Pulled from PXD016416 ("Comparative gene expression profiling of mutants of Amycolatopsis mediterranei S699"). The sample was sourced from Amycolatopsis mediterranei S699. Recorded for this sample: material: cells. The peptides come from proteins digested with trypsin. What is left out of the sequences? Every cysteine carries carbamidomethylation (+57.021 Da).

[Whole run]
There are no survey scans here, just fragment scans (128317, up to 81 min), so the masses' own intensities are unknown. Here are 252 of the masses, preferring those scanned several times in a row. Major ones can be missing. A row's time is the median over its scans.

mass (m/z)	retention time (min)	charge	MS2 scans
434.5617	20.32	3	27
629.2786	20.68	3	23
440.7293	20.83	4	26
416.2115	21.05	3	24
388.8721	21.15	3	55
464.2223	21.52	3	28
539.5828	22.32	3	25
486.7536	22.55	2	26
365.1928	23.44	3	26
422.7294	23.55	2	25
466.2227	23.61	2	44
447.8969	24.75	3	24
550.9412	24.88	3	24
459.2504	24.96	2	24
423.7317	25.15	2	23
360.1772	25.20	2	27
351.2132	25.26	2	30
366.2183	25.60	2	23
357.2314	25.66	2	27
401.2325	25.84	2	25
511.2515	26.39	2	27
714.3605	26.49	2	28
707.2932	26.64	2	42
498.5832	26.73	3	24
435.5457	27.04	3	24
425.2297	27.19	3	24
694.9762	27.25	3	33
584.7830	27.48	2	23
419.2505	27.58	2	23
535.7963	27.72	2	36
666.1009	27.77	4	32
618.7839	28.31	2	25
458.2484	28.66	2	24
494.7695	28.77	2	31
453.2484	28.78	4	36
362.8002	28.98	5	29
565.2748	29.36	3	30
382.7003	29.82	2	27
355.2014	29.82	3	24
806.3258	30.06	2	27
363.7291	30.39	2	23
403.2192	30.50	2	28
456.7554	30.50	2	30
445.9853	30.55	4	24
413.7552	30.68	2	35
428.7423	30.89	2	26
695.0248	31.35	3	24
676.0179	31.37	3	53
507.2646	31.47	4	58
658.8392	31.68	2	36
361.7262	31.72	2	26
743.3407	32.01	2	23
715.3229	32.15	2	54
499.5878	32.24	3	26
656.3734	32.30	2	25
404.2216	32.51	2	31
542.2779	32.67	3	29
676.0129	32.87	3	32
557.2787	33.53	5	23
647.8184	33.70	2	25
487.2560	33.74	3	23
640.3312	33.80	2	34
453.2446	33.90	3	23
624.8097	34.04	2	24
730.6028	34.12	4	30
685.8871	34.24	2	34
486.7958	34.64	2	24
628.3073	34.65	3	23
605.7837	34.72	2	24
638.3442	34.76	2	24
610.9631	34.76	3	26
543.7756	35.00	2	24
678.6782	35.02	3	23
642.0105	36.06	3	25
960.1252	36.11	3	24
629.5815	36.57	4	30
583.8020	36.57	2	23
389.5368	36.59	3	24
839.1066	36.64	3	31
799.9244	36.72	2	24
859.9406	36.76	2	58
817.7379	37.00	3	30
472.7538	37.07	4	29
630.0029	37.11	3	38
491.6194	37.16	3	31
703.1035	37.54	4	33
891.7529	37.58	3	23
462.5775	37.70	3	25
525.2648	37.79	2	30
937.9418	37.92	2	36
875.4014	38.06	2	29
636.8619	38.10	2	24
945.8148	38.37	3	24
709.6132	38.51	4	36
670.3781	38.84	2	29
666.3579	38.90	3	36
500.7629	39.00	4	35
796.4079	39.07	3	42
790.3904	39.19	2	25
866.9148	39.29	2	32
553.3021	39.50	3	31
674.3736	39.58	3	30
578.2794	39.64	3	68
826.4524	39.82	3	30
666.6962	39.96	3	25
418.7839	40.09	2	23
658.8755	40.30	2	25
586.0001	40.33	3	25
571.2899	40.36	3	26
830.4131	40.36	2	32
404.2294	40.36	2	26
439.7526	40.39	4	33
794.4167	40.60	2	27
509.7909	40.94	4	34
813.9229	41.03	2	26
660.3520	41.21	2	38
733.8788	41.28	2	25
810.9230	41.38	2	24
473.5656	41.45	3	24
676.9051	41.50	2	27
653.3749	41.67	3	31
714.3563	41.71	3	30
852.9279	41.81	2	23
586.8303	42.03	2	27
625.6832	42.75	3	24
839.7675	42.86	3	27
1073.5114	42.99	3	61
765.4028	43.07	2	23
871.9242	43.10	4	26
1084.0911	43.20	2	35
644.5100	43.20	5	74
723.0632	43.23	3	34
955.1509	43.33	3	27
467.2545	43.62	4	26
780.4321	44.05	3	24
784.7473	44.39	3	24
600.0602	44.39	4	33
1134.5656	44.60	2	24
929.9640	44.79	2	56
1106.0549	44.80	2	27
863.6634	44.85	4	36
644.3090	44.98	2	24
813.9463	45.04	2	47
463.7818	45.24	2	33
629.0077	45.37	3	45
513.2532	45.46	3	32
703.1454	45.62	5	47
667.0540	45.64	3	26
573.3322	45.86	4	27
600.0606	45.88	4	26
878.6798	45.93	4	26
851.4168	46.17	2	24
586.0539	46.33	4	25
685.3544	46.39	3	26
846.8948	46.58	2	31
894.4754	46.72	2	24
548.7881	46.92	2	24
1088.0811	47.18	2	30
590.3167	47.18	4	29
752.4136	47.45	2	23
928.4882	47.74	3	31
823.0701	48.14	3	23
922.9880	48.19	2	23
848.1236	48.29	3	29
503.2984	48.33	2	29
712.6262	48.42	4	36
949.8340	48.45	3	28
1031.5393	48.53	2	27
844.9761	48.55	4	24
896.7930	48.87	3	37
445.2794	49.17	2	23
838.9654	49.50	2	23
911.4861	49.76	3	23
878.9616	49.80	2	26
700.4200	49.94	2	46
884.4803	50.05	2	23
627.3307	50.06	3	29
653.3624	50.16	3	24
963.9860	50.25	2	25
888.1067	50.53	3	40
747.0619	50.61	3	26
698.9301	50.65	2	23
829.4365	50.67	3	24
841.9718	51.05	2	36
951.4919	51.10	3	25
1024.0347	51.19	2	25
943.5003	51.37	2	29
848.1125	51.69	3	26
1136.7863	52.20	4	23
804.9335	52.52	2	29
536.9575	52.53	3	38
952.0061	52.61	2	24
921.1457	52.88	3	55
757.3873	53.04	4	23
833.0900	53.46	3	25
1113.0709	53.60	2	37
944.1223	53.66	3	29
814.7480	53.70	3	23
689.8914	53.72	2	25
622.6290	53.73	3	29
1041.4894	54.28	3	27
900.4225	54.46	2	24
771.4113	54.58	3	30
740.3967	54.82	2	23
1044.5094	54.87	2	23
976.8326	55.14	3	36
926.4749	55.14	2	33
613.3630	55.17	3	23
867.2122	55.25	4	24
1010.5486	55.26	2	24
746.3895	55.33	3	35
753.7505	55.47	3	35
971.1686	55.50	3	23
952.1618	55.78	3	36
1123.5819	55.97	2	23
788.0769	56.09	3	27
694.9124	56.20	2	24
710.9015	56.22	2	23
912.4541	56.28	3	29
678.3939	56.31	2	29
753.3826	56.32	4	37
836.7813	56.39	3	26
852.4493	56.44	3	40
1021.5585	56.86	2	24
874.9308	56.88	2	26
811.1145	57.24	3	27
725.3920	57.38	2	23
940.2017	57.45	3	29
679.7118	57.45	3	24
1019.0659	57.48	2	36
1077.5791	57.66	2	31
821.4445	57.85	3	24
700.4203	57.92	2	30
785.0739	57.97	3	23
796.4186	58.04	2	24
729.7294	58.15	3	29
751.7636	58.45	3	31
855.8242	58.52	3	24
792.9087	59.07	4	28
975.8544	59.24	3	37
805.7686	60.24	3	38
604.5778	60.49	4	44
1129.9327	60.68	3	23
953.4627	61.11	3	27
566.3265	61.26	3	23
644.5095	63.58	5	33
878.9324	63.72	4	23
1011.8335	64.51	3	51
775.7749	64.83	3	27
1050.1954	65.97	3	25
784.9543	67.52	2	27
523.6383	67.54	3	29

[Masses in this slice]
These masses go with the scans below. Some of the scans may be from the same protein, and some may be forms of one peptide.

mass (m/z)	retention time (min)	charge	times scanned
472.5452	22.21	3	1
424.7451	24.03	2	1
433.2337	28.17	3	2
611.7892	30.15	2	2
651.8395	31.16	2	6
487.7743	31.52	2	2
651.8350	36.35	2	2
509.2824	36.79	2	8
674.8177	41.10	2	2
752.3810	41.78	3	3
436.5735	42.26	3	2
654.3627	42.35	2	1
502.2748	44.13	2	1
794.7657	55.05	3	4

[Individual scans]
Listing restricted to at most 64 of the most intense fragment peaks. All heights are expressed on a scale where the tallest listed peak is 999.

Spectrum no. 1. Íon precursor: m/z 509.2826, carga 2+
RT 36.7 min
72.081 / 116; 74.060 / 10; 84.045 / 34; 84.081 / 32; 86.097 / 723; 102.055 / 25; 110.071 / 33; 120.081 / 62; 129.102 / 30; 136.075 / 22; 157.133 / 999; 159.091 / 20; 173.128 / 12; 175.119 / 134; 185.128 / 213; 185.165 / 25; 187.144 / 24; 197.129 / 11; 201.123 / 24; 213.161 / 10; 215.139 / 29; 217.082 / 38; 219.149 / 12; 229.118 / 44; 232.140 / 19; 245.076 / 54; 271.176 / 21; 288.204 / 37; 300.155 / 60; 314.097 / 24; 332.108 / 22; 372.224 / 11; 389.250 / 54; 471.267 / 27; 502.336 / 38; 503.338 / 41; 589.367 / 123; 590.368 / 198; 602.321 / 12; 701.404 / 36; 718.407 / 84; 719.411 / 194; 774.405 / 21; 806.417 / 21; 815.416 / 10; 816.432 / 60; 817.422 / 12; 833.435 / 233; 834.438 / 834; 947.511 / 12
Annotation:
- y_1, 175.12
- y_2, 288.20
- y_3, 389.25
- y_4, 502.34
- y_5, 589.37
- y_6, 718.41
- y_7, 833.44
- b_2, 185.13
- b_3, 300.16
- y_2-NH3, 271.18
- y_3-NH3, 372.22
- a_2, 157.13
- int SL-CO, 173.13
- int LT-CO, 187.14
- int LT-H2O, 197.13
- int SL, 201.12
- int LT, 215.14
- int ES, 217.08
- int ID, 229.12
- int DE, 245.08
- int DES-H2O, 314.10
- int DES, 332.11
- imm. T, 74.06
- imm. E-H2O, 84.05
- imm. L/I, 86.10
- imm. E, 102.06
What it could be:
#1 AIDESLTLR	0.99

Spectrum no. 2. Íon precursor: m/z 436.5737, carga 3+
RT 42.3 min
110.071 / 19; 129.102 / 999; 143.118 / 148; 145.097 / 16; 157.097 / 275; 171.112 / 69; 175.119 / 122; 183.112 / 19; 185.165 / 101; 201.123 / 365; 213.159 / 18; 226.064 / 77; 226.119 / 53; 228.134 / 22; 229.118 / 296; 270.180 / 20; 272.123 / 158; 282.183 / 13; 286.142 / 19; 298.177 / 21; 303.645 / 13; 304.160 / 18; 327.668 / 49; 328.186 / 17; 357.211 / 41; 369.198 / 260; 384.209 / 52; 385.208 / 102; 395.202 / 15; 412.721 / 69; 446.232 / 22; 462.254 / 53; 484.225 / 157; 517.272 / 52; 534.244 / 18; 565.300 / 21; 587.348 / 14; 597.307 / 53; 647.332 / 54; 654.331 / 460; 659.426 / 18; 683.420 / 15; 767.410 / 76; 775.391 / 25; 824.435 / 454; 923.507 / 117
Annotation:
- y_1, 175.12
- y_3, 369.20
- y_4, 484.23
- y_5, 597.31
- y_6, 654.33
- y_6²⁺, 327.67
- y_7, 767.41
- y_7²⁺, 384.21
- y_8, 824.44
- y_8²⁺, 412.72
- y_9, 923.51
- y_9²⁺, 462.25
- b_2, 157.10
- b_3, 272.12
- b_4, 385.21
- a_2, 129.10
- a_4, 357.21
- int GL-CO, 143.12
- int GL, 171.11
- int LV-CO, 185.17
- int DL-CO, 201.12
- int LV, 213.16
- int GLG, 228.13
- int DL, 229.12
- int LVG, 270.18
- int VDL, 328.19
- imm. H, 110.07
What it could be:
#1 GVDLVGLGLDGHR	0.99

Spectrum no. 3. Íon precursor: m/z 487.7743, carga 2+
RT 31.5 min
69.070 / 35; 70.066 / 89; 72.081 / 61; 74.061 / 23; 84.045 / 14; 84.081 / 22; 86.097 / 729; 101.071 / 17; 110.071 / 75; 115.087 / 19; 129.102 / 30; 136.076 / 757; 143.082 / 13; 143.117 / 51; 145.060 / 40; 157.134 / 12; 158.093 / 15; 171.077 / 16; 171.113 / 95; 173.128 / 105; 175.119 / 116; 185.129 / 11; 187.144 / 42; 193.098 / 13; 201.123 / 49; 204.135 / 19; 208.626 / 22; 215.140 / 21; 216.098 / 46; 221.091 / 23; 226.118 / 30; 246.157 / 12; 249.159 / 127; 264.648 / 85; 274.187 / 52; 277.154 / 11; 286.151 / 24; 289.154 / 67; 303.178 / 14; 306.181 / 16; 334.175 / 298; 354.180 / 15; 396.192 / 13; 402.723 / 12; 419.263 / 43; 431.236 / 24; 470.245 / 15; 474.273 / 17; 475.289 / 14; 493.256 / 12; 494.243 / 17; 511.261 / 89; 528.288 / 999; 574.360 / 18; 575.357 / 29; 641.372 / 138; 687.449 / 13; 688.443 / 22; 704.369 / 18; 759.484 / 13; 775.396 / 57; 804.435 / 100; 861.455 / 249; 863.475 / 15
Annotation:
- y_1, 175.12
- y_2, 303.18
- y_3, 431.24
- y_4, 528.29
- y_4²⁺, 264.65
- y_5, 641.37
- y_6, 804.44
- y_6²⁺, 402.72
- y_7, 861.46
- b_2, 171.11
- b_3, 334.18
- y_1-NH3, 158.09
- y_2-NH3, 286.15
- y_4-NH3, 511.26
- a_2, 143.12
- a_3, 306.18
- int GY-CO, 193.10
- int GY, 221.09
- int PQ, 226.12
- int YI-CO, 249.16
- int YI, 277.15
- imm. P, 70.07
- imm. Q-NH3, 84.05
- imm. L/I, 86.10
- imm. Q, 101.07
- imm. Y, 136.08
What it could be:
#1 IGYIPQQR	0.99

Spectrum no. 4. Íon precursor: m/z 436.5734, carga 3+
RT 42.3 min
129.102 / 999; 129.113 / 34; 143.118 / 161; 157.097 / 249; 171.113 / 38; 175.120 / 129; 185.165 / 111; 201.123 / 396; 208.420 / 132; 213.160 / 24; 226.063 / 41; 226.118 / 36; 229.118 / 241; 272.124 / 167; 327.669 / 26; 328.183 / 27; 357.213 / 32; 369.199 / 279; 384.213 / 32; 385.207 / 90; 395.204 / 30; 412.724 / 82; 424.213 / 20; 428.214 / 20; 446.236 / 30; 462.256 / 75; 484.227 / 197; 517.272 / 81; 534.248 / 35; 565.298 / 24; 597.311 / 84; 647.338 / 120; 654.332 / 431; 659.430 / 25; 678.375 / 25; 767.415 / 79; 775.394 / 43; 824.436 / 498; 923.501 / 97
Same precursor as scan 2 and at about the same time. Shared peaks include scan 2's y_6, y_6²⁺, y_7, y_7²⁺, y_8, y_8²⁺, y_9 and y_9²⁺.
Annotation:
- y_1, 175.12
- y_3, 369.20
- y_4, 484.23
- y_5, 597.31
- y_6, 654.33
- y_6²⁺, 327.67
- y_7, 767.42
- y_7²⁺, 384.21
- y_8, 824.44
- y_8²⁺, 412.72
- y_9, 923.50
- y_9²⁺, 462.26
- b_2, 157.10
- b_3, 272.12
- b_4, 385.21
- a_2, 129.10
- a_4, 357.21
- int GL-CO, 143.12
- int GL, 171.11
- int LV-CO, 185.17
- int DL-CO, 201.12
- int LV, 213.16
- int DL, 229.12
- imm. R, 129.11
What it could be:
#1 GVDLVGLGLDGHR	0.99

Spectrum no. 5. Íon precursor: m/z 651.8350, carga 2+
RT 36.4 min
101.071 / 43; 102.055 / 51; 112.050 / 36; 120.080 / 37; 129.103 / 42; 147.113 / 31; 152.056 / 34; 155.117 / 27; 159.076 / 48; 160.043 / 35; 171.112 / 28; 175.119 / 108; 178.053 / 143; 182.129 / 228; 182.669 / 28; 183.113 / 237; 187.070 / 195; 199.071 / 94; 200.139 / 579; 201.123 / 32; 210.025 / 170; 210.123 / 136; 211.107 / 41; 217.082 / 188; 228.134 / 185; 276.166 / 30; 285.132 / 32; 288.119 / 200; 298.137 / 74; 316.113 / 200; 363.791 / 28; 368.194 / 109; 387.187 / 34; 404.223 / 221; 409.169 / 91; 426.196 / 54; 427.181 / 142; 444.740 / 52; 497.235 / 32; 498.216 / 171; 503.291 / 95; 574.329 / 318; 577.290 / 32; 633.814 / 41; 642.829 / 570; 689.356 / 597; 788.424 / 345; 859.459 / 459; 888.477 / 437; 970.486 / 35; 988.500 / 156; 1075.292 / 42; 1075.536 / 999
Annotation:
- y_1, 175.12
- y_2, 276.17
- y_4, 404.22
- y_5, 503.29
- y_6, 574.33
- y_7, 689.36
- y_8, 788.42
- y_9, 859.46
- y_10, 988.50
- y_11, 1075.54
- b_2, 228.13
- y_10-H2O, 970.49
- b_2-H2O, 210.12
- b_2-NH3, 211.11
- b_3-NH3, 298.14
- b_4-H2O, 426.20
- b_4-NH3, 427.18
- b_5-H2O, 497.24
- b_5-NH3, 498.22
- a_1, 101.07
- a_2, 200.14
- p-H2O²⁺, 642.83
- int DA-CO, 159.08
- int AV, 171.11
- int DA, 187.07
- int SE-H2O, 199.07
- int SE, 217.08
- int SEA, 288.12
- int VSEA, 387.19
- imm. E, 102.06
What it could be:
#1 QVSEAVDAVGATR	0.99

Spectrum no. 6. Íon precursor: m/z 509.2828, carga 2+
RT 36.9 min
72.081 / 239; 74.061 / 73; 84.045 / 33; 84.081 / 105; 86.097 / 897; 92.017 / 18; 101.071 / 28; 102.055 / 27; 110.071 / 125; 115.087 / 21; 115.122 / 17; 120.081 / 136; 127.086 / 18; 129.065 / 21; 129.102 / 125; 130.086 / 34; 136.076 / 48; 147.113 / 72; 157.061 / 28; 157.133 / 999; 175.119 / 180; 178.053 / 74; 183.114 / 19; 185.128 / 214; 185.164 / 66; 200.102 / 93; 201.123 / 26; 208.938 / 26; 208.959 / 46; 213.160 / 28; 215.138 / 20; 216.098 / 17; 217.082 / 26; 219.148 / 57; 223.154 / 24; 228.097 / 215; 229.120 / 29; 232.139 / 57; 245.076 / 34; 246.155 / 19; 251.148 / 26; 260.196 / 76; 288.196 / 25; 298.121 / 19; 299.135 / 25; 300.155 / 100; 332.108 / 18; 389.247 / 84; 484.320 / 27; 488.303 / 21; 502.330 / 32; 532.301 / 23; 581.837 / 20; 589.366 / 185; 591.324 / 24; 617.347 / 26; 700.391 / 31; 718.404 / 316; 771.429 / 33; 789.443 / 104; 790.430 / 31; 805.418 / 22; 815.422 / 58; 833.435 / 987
Same precursor as scan 1 and at about the same time. Shared peaks include scan 1's b_2, b_3, y_1, y_3, y_4, y_5, y_6 and y_7.
Annotation:
- y_1, 175.12
- y_3, 389.25
- y_4, 502.33
- y_5, 589.37
- y_6, 718.40
- y_7, 833.44
- b_2, 185.13
- b_3, 300.16
- y_4-H2O, 484.32
- y_6-H2O, 700.39
- y_7-H2O, 815.42
- a_2, 157.13
- int SL-H2O, 183.11
- int SL, 201.12
- int LT, 215.14
- int ES, 217.08
- int ID, 229.12
- int DE, 245.08
- int DES, 332.11
- imm. T, 74.06
- imm. E-H2O, 84.05
- imm. L/I, 86.10
- imm. E, 102.06
What it could be:
#1 AIDESLTLR	0.99

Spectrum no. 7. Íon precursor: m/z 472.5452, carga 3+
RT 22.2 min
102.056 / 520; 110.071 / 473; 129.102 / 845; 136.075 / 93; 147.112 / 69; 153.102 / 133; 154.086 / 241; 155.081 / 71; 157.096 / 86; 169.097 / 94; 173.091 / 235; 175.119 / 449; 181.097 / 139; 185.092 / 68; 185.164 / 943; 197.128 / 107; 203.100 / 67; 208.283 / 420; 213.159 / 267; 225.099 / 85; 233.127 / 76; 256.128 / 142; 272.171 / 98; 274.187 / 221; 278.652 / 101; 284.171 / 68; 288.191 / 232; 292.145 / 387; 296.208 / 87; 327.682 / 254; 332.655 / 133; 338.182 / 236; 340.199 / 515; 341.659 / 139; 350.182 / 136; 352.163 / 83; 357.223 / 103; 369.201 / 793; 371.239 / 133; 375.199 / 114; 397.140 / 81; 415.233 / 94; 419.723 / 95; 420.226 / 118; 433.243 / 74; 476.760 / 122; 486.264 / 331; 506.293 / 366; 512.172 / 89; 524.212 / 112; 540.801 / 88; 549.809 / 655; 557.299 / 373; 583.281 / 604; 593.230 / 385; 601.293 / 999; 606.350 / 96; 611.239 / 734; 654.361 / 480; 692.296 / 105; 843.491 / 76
Annotation: no ion series assigned
What it could be: no confident match

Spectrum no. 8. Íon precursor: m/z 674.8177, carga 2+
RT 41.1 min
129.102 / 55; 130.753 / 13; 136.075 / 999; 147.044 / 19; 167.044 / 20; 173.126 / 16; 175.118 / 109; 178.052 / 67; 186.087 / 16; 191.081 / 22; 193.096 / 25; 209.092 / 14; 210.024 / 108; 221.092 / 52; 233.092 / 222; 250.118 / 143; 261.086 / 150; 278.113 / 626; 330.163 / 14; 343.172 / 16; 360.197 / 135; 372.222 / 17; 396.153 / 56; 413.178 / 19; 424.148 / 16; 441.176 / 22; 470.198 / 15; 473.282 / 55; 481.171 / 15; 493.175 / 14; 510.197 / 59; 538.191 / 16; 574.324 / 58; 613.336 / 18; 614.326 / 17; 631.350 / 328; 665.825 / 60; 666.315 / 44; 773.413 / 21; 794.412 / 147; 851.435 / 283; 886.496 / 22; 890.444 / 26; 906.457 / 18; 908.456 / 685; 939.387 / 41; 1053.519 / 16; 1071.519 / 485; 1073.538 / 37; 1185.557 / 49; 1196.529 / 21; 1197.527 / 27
Annotation:
- y_1, 175.12
- y_3, 360.20
- y_4, 473.28
- y_5, 574.32
- y_6, 631.35
- y_7, 794.41
- y_8, 851.44
- y_9, 908.46
- y_10, 1071.52
- y_11, 1185.56
- b_2, 278.11
- b_3, 441.18
- y_3-NH3, 343.17
- y_6-H2O, 613.34
- y_6-NH3, 614.33
- y_9-H2O, 890.44
- b_2-NH3, 261.09
- b_3-NH3, 424.15
- b_4-NH3, 481.17
- b_5-NH3, 538.19
- a_2, 250.12
- a_3, 413.18
- int GQ, 186.09
- int YG-CO, 193.10
- int YG, 221.09
- imm. Y, 136.08
What it could be:
#1 YNYGGYGTIGQR	0.99

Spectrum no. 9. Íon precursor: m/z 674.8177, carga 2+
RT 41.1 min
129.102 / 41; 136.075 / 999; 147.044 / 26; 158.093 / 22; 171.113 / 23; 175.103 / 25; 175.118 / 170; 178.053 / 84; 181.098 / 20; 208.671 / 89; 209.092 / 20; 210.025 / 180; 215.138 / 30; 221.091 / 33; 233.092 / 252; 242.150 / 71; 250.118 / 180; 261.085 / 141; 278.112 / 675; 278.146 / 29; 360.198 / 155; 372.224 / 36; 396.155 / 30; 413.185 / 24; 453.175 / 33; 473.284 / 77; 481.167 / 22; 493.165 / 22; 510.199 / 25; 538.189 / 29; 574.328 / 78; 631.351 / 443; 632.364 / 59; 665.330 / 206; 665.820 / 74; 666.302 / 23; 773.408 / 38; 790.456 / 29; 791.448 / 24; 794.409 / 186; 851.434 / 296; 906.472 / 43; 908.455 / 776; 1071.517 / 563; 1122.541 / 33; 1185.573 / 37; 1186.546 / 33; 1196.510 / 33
The same precursor as scan 8 and at about the same time. Recurring here: scan 8's y_3, y_4, y_5, y_6, y_7, y_8, y_9 and y_10.
Annotation:
- y_1, 175.12
- y_3, 360.20
- y_4, 473.28
- y_5, 574.33
- y_6, 631.35
- y_7, 794.41
- y_8, 851.43
- y_9, 908.46
- y_10, 1071.52
- b_2, 278.11
- y_1-NH3, 158.09
- b_2-NH3, 261.09
- b_4-NH3, 481.17
- b_5-NH3, 538.19
- a_2, 250.12
- a_3, 413.19
- p-NH3²⁺, 666.30
- int IG, 171.11
- int TI, 215.14
- int YG, 221.09
- imm. Y, 136.08
What it could be:
#1 YNYGGYGTIGQR	0.99

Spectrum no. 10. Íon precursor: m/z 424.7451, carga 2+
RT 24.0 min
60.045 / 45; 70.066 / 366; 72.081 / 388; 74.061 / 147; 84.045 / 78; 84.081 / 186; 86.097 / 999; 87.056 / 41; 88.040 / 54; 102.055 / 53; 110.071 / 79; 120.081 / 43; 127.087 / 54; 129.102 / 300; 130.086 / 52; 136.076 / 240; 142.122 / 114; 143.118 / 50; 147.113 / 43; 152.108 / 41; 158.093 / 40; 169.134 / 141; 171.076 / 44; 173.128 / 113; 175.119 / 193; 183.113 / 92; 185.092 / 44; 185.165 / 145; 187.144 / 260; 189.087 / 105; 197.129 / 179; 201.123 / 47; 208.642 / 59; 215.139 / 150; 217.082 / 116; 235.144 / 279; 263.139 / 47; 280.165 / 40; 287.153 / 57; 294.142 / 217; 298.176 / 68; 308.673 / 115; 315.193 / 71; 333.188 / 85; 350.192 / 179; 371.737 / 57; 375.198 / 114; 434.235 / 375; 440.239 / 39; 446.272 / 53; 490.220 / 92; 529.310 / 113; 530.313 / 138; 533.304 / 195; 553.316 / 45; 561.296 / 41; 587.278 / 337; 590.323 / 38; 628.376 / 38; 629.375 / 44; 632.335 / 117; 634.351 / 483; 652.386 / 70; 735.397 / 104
Annotation:
- y_1, 175.12
- y_3, 333.19
- y_4, 434.24
- y_5, 533.30
- y_6, 634.35
- y_7, 735.40
- b_2, 215.14
- y_1-NH3, 158.09
- y_6-H2O²⁺, 308.67
- b_2-H2O, 197.13
- b_3-H2O, 298.18
- a_2, 187.14
- int TV-CO, 173.13
- int TV-H2O, 183.11
- int TV, 201.12
- imm. S, 60.05
- imm. V, 72.08
- imm. T, 74.06
- imm. L/I, 86.10
What it could be:
#1 LTTVTASR	0.99

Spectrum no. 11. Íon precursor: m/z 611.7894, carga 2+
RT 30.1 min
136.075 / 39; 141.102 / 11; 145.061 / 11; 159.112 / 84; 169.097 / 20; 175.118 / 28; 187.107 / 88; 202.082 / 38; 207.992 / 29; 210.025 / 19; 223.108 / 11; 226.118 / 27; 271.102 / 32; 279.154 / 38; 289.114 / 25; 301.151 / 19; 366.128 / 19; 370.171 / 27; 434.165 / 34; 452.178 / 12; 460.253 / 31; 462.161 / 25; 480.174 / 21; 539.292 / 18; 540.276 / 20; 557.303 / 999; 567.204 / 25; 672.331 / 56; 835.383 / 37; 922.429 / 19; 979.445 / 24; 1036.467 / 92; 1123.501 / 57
Annotation:
- y_1, 175.12
- y_4, 460.25
- y_5, 557.30
- y_6, 672.33
- y_8, 922.43
- y_9, 979.45
- y_10, 1036.47
- y_11, 1123.50
- b_2, 187.11
- b_4, 301.15
- y_5-H2O, 539.29
- y_5-NH3, 540.28
- b_2-H2O, 169.10
- b_3-H2O, 226.12
- b_5-H2O, 370.17
- a_2, 159.11
- int SG, 145.06
- int SGG, 202.08
- int SGGS, 289.11
- int SYD, 366.13
- imm. Y, 136.08
What it could be:
#1 VSGGSYDPPSTR	0.99

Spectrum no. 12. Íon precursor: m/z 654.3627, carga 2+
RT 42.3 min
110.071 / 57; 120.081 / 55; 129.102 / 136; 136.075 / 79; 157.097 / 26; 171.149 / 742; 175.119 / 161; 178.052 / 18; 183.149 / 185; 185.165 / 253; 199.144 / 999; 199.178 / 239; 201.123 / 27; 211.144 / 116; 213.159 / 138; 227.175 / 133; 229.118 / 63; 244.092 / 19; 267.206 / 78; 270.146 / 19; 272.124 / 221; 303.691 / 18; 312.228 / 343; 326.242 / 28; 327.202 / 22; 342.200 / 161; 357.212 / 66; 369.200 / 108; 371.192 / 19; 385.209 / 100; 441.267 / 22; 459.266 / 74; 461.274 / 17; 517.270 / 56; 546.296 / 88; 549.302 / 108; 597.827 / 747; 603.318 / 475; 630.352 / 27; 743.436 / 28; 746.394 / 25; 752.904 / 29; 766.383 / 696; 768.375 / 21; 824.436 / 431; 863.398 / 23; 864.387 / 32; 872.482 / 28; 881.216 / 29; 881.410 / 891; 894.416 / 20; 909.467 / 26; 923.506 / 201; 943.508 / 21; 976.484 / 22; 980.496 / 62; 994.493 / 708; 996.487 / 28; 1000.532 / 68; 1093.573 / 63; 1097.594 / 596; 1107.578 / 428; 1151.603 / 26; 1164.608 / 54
Same neutral mass as scan 2, at another charge and at about the same time. Shared peaks include that scan's b_2, b_3, b_4, y_1, y_3, y_8 and y_9.
Annotation:
- y_1, 175.12
- y_3, 369.20
- y_8, 824.44
- y_9, 923.51
- b_2, 157.10
- b_3, 272.12
- b_4, 385.21
- a_2, 129.10
- a_4, 357.21
- imm. H, 110.07
What it could be:
#1 GVDLVGLGLDGHR	0.90

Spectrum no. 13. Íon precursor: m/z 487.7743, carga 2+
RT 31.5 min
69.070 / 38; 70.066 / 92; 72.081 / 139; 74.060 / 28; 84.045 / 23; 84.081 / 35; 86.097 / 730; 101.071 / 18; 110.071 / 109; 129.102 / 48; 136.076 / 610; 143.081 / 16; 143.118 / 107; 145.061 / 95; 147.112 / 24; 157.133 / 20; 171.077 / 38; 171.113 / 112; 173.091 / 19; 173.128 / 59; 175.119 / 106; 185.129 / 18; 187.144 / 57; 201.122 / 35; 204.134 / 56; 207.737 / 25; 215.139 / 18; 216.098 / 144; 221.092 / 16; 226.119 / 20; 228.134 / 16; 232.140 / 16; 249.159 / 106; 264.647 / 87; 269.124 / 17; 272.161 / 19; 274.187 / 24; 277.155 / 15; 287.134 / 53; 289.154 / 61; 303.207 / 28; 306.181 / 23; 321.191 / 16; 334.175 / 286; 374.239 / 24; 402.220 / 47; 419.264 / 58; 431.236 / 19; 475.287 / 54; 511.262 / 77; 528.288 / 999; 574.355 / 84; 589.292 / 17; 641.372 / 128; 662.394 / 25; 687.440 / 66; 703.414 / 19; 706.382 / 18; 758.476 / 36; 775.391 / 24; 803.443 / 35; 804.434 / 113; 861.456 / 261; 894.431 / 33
Same precursor as scan 3 and at about the same time. Recurring here: scan 3's b_3, y_1, y_3, y_4, y_4²⁺, y_5, y_6 and y_7.
Annotation:
- y_1, 175.12
- y_3, 431.24
- y_4, 528.29
- y_4²⁺, 264.65
- y_5, 641.37
- y_5²⁺, 321.19
- y_6, 804.43
- y_7, 861.46
- b_2, 171.11
- b_3, 334.18
- y_4-NH3, 511.26
- a_2, 143.12
- a_3, 306.18
- int GY, 221.09
- int PQ, 226.12
- int YI-CO, 249.16
- int YI, 277.16
- imm. P, 70.07
- imm. Q-NH3, 84.05
- imm. L/I, 86.10
- imm. Q, 101.07
- imm. Y, 136.08
What it could be:
#1 IGYIPQQR	0.99
Further peaks fit a co-eluting peptide: SGAALVTAVGK/2 at m/z 487.29, with b_2 145.06, y_1 147.11, y_2 204.13, b_3 216.10, b_4 287.13, y_4 374.24, y_5 475.29, y_6 574.36, y_7 687.44, y_8 758.48

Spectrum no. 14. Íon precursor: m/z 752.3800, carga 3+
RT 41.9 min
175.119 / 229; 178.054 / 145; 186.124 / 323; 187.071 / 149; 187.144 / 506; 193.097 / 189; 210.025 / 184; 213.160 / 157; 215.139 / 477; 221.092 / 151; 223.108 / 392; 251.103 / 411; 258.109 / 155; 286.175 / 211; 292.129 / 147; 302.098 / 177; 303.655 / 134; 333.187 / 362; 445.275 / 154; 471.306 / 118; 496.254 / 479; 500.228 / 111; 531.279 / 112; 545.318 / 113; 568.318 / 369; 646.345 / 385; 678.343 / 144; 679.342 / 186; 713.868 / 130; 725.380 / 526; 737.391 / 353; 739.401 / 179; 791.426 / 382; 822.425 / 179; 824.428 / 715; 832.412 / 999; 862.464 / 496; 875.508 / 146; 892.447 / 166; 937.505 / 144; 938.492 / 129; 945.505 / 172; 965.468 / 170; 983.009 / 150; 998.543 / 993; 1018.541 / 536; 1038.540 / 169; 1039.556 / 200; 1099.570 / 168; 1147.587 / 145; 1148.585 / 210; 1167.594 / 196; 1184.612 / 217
Annotation:
- y_1, 175.12
- y_3, 333.19
- y_4, 496.25
- y_6, 737.39
- y_7, 824.43
- y_8, 937.51
- y_9, 1038.54
- y_10, 1167.59
- b_7, 739.40
What it could be:
#1 IGKPDEVM[Oxidation]TTETLSQLYGTR	0.90

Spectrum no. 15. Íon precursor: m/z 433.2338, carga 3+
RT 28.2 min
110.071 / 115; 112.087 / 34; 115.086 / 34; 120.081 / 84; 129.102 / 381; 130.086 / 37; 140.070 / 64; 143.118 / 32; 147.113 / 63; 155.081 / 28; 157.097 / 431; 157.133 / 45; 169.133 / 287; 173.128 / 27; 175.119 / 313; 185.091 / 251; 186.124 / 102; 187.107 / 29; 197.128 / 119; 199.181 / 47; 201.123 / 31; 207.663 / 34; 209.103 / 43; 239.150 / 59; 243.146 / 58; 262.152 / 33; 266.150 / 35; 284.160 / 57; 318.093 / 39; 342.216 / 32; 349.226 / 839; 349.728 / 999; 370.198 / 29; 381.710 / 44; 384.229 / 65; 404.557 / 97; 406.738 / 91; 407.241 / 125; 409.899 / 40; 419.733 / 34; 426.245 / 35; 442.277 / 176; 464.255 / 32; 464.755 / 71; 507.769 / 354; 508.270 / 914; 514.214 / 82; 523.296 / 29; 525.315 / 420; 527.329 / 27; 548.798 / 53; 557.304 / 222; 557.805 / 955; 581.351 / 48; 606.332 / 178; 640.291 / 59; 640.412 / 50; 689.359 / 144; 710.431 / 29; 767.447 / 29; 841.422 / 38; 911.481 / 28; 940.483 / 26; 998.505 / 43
Annotation:
- y_1, 175.12
- y_4, 442.28
- y_6²⁺, 349.23
- y_7²⁺, 406.74
- y_8²⁺, 464.26
- y_9²⁺, 507.77
- y_10²⁺, 557.30
- b_2, 185.09
- b_3, 284.16
- y_5-NH3, 581.35
- b_3-H2O, 266.15
- a_2, 157.10
- int SDD, 318.09
- int PVSDD, 514.21
- imm. R-NH3, 112.09
What it could be:
#1 SPVSDDVRPAVR	0.99

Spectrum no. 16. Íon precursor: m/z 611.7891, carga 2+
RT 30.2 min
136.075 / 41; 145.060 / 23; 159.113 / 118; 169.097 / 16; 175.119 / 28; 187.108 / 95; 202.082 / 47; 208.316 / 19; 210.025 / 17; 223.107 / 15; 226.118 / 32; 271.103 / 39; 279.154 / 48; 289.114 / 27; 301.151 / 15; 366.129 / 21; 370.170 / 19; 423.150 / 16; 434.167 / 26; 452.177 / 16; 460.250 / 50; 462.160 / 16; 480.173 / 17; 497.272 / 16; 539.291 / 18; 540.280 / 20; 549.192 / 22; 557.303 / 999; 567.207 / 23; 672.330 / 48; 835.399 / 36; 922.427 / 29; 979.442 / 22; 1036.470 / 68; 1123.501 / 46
The same precursor as scan 11 and at about the same time. Recurring here: that scan's y_1, y_4, y_5, y_6, y_8, y_9, y_10 and y_11.
Annotation:
- y_1, 175.12
- y_4, 460.25
- y_5, 557.30
- y_6, 672.33
- y_7, 835.40
- y_8, 922.43
- y_9, 979.44
- y_10, 1036.47
- y_11, 1123.50
- b_2, 187.11
- b_4, 301.15
- y_5-H2O, 539.29
- y_5-NH3, 540.28
- b_2-H2O, 169.10
- b_3-H2O, 226.12
- b_5-H2O, 370.17
- a_2, 159.11
- int SG, 145.06
- int SGG, 202.08
- int SGGS, 289.11
- int SYD, 366.13
- int GSYD, 423.15
- imm. Y, 136.08
What it could be:
#1 VSGGSYDPPSTR	0.99

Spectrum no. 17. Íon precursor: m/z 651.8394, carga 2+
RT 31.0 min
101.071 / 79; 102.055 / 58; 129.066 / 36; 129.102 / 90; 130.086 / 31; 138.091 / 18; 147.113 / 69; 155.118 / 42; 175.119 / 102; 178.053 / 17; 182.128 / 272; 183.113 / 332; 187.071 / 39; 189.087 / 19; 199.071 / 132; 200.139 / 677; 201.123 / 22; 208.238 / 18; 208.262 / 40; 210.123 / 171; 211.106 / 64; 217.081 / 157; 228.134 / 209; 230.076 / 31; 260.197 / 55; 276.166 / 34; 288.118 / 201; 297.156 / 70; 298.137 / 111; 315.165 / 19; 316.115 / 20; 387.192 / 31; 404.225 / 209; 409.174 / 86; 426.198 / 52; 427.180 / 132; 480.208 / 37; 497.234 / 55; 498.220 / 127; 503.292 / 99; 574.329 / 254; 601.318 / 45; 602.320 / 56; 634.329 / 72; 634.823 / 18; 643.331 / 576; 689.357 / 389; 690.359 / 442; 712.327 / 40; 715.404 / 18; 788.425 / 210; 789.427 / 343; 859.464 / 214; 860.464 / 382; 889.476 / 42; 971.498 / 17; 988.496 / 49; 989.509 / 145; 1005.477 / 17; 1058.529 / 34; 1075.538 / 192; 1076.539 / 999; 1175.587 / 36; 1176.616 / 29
Same precursor as scan 5, but 5 min earlier. The peaks in common include that scan's y_4, y_5, y_6, y_7, y_8, y_9, y_10 and y_11.
Annotation:
- y_1, 175.12
- y_2, 276.17
- y_4, 404.23
- y_5, 503.29
- y_6, 574.33
- y_7, 689.36
- y_8, 788.43
- y_9, 859.46
- y_10, 988.50
- y_11, 1075.54
- b_2, 228.13
- b_3, 315.17
- b_2-H2O, 210.12
- b_2-NH3, 211.11
- b_3-H2O, 297.16
- b_3-NH3, 298.14
- b_4-H2O, 426.20
- b_4-NH3, 427.18
- b_5-H2O, 497.23
- b_5-NH3, 498.22
- a_1, 101.07
- a_2, 200.14
- int GA, 129.07
- int DA, 187.07
- int SE-CO, 189.09
- int SE-H2O, 199.07
- int SE, 217.08
- int SEA, 288.12
- imm. E, 102.06
What it could be:
#1 QVSEAVDAVGATR	0.99

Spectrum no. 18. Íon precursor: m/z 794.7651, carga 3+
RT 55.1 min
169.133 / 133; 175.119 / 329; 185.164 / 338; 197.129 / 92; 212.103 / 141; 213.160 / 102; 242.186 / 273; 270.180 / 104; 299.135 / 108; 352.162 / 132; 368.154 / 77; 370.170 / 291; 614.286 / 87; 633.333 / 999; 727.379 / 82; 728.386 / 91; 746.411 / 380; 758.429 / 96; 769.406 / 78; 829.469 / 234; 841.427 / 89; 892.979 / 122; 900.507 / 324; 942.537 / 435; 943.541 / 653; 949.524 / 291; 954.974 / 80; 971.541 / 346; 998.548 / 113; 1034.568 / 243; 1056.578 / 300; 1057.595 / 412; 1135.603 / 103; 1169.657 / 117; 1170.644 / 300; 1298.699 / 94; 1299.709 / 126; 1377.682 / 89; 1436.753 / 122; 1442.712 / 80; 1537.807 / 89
Annotation:
- y_1, 175.12
- y_5, 633.33
- y_6, 746.41
- y_8, 942.54
- y_9, 1056.58
- y_10, 1169.66
- y_11, 1298.70
- b_15, 1537.81
- b_15²⁺, 769.41
- b_4-H2O, 299.14
- b_5-H2O, 370.17
- int THE, 368.15
- y_11 13C, 1299.71
What it could be:
#1 SAGTAVLFVTHEINPVLPFVDR	0.90

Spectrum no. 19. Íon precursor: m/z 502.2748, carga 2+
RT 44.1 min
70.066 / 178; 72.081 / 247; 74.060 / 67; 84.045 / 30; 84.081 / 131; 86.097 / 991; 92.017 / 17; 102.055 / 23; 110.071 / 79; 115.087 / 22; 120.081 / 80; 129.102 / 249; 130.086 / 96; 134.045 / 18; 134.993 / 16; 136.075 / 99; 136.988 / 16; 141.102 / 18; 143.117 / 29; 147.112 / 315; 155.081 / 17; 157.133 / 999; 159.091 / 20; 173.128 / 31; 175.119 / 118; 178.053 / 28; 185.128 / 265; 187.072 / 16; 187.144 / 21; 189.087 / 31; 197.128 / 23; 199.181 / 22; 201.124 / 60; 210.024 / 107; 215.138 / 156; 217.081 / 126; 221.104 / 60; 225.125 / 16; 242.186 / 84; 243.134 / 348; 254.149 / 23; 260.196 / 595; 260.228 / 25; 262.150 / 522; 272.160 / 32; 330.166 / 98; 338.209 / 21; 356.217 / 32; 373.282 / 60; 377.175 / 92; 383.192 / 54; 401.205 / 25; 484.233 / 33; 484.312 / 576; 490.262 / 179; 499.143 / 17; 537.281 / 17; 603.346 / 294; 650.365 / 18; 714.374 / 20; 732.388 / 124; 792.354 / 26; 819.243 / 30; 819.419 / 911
Annotation:
- y_1, 175.12
- y_2, 262.15
- y_3, 377.18
- y_4, 490.26
- y_5, 603.35
- y_6, 732.39
- y_7, 819.42
- b_2, 185.13
- b_3, 272.16
- b_4, 401.21
- y_6-H2O, 714.37
- b_3-H2O, 254.15
- b_4-H2O, 383.19
- a_2, 157.13
- int IS-CO, 173.13
- int SE-CO, 189.09
- int IS, 201.12
- int EL-CO, 215.14
- int SE, 217.08
- int EL-H2O, 225.13
- int EL, 243.13
- int ISE, 330.17
- int ELI-H2O, 338.21
- int ELI, 356.22
- imm. E-H2O, 84.05
- imm. L/I, 86.10
- imm. E, 102.06
What it could be:
#1 AISELIDSR	0.99

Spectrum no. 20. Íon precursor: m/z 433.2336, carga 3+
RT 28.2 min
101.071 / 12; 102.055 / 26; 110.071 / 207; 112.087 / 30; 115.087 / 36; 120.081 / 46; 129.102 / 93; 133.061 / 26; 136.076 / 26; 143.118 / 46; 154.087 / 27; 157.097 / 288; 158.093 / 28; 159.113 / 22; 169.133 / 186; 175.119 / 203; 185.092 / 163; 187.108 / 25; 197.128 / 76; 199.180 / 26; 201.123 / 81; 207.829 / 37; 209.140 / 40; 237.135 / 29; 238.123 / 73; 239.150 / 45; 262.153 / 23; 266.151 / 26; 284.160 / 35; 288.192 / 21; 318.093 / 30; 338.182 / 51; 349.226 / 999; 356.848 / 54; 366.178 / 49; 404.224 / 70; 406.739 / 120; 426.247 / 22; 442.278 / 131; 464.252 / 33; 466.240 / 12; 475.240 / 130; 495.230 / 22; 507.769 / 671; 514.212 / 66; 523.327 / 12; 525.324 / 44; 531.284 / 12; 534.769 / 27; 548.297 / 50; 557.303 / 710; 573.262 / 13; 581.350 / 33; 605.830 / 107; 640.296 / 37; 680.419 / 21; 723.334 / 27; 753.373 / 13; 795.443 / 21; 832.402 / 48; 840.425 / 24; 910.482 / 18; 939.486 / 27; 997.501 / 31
Same precursor as scan 15 and at about the same time. The peaks in common include that scan's b_3, y_1, y_4, y_6²⁺, y_7²⁺, y_8²⁺, y_9²⁺ and y_10²⁺.
Annotation:
- y_1, 175.12
- y_4, 442.28
- y_6²⁺, 349.23
- y_7²⁺, 406.74
- y_8²⁺, 464.25
- y_9²⁺, 507.77
- y_10²⁺, 557.30
- y_11²⁺, 605.83
- y_11³⁺, 404.22
- b_2, 185.09
- b_3, 284.16
- y_1-NH3, 158.09
- y_5-NH3, 581.35
- y_6-NH3, 680.42
- y_7-NH3, 795.44
- y_9-NH3, 997.50
- y_10-H2O²⁺, 548.30
- b_3-H2O, 266.15
- a_2, 157.10
- int VS-CO, 159.11
- int PV-CO, 169.13
- int VS, 187.11
- int PV, 197.13
- int SDD, 318.09
- int PVSDD, 514.21
- imm. R-NH3, 112.09
What it could be:
#1 SPVSDDVRPAVR	0.99

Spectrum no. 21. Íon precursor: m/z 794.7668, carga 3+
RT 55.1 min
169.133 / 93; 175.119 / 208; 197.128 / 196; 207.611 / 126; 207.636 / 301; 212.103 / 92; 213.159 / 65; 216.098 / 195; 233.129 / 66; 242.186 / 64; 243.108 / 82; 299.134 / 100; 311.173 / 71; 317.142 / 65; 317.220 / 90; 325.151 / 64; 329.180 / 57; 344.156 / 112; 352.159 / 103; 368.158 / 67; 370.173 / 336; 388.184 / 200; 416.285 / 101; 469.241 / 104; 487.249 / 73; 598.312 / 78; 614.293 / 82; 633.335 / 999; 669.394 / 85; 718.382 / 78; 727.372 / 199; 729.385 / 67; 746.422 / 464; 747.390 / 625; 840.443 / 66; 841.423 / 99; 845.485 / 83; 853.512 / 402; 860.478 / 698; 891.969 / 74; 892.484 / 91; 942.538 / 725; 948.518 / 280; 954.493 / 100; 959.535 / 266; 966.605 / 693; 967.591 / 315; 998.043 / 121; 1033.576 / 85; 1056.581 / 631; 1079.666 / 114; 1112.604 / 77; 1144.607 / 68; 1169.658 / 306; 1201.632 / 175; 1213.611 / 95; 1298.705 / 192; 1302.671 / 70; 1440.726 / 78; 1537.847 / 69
The same precursor as scan 18 and at about the same time. Recurring here: that scan's y_1, y_5, y_6, y_8, y_9, y_10 and y_11.
Annotation:
- y_1, 175.12
- y_5, 633.34
- y_6, 746.42
- y_7, 845.49
- y_8, 942.54
- y_9, 1056.58
- y_10, 1169.66
- y_11, 1298.71
- y_12²⁺, 718.38
- y_15²⁺, 891.97
- y_16²⁺, 948.52
- y_17²⁺, 998.04
- y_18²⁺, 1033.58
- y_20²⁺, 1112.60
- b_3, 216.10
- b_4, 317.14
- b_5, 388.18
- b_6, 487.25
- b_8, 747.39
- b_12, 1213.61
- b_14, 1440.73
- b_4-H2O, 299.13
- b_5-H2O, 370.17
- b_6-H2O, 469.24
- b_8-H2O, 729.39
- b_12-H2O²⁺, 598.31
- int PV-CO, 169.13
- int PV, 197.13
- int NP, 212.10
- int VL, 213.16
- int NPV, 311.17
- int GTAV, 329.18
- int THE, 368.16
What it could be:
#1 SAGTAVLFVTHEINPVLPFVDR	0.99
Further peaks fit a co-eluting peptide: KAILQDIAILTGGQVISEDVGLK/3 at m/z 794.46, with y_3 317.22, y_4 416.29, b_6 669.39, b_8 853.51, y_9 959.54, y_12 1201.63

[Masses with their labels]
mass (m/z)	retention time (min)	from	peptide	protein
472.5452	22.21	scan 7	no label	-
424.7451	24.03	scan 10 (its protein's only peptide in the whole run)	LTTVTASR	Holliday junction resolvase (A0A9R0U844) (rests on one peptide)
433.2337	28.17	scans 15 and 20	SPVSDDVRPAVR	Metal ABC transporter ATPase (A0A9R0P6T8)
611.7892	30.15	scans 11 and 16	VSGGSYDPPSTR	Tat pathway signal protein (A0A9R0NQE2)
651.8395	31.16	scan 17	QVSEAVDAVGATR	Metal ABC transporter ATPase (A0A9R0P6T8)
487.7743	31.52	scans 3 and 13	IGYIPQQR	Metal ABC transporter ATPase (A0A9R0P6T8)
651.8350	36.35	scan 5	QVSEAVDAVGATR	Metal ABC transporter ATPase (A0A9R0P6T8)
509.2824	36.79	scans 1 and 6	AIDESLTLR	Metal ABC transporter ATPase (A0A9R0P6T8)
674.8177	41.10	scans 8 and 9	YNYGGYGTIGQR	Tat pathway signal protein (A0A9R0NQE2)
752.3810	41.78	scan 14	IGKPDEVM[Oxidation]TTETLSQLYGTR	Metal ABC transporter ATPase (A0A9R0P6T8)
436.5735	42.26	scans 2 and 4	GVDLVGLGLDGHR	Metal ABC transporter ATPase (A0A9R0P6T8)
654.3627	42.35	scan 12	GVDLVGLGLDGHR	Metal ABC transporter ATPase (A0A9R0P6T8)
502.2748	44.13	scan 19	AISELIDSR	Metal ABC transporter ATPase (A0A9R0P6T8)
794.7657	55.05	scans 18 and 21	SAGTAVLFVTHEINPVLPFVDR	Metal ABC transporter ATPase (A0A9R0P6T8)

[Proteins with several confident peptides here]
- Scans 1, 2, 3, 4, 5, 6, 12, 13, 14, 15, 17, 18, 19, 20 and 21: 8 peptides of Metal ABC transporter ATPase (RAM_44630, A0A9R0P6T8). These scans cover residues 2-13, 82-111, 125-137, 183-191, 194-215 and 226-245 of its 281 residues.
- Scans 8, 9, 11 and 16: 2 peptides of Tat pathway signal protein (RAM_00955, A0A9R0NQE2). These scans cover residues 122-145 of its 179 residues.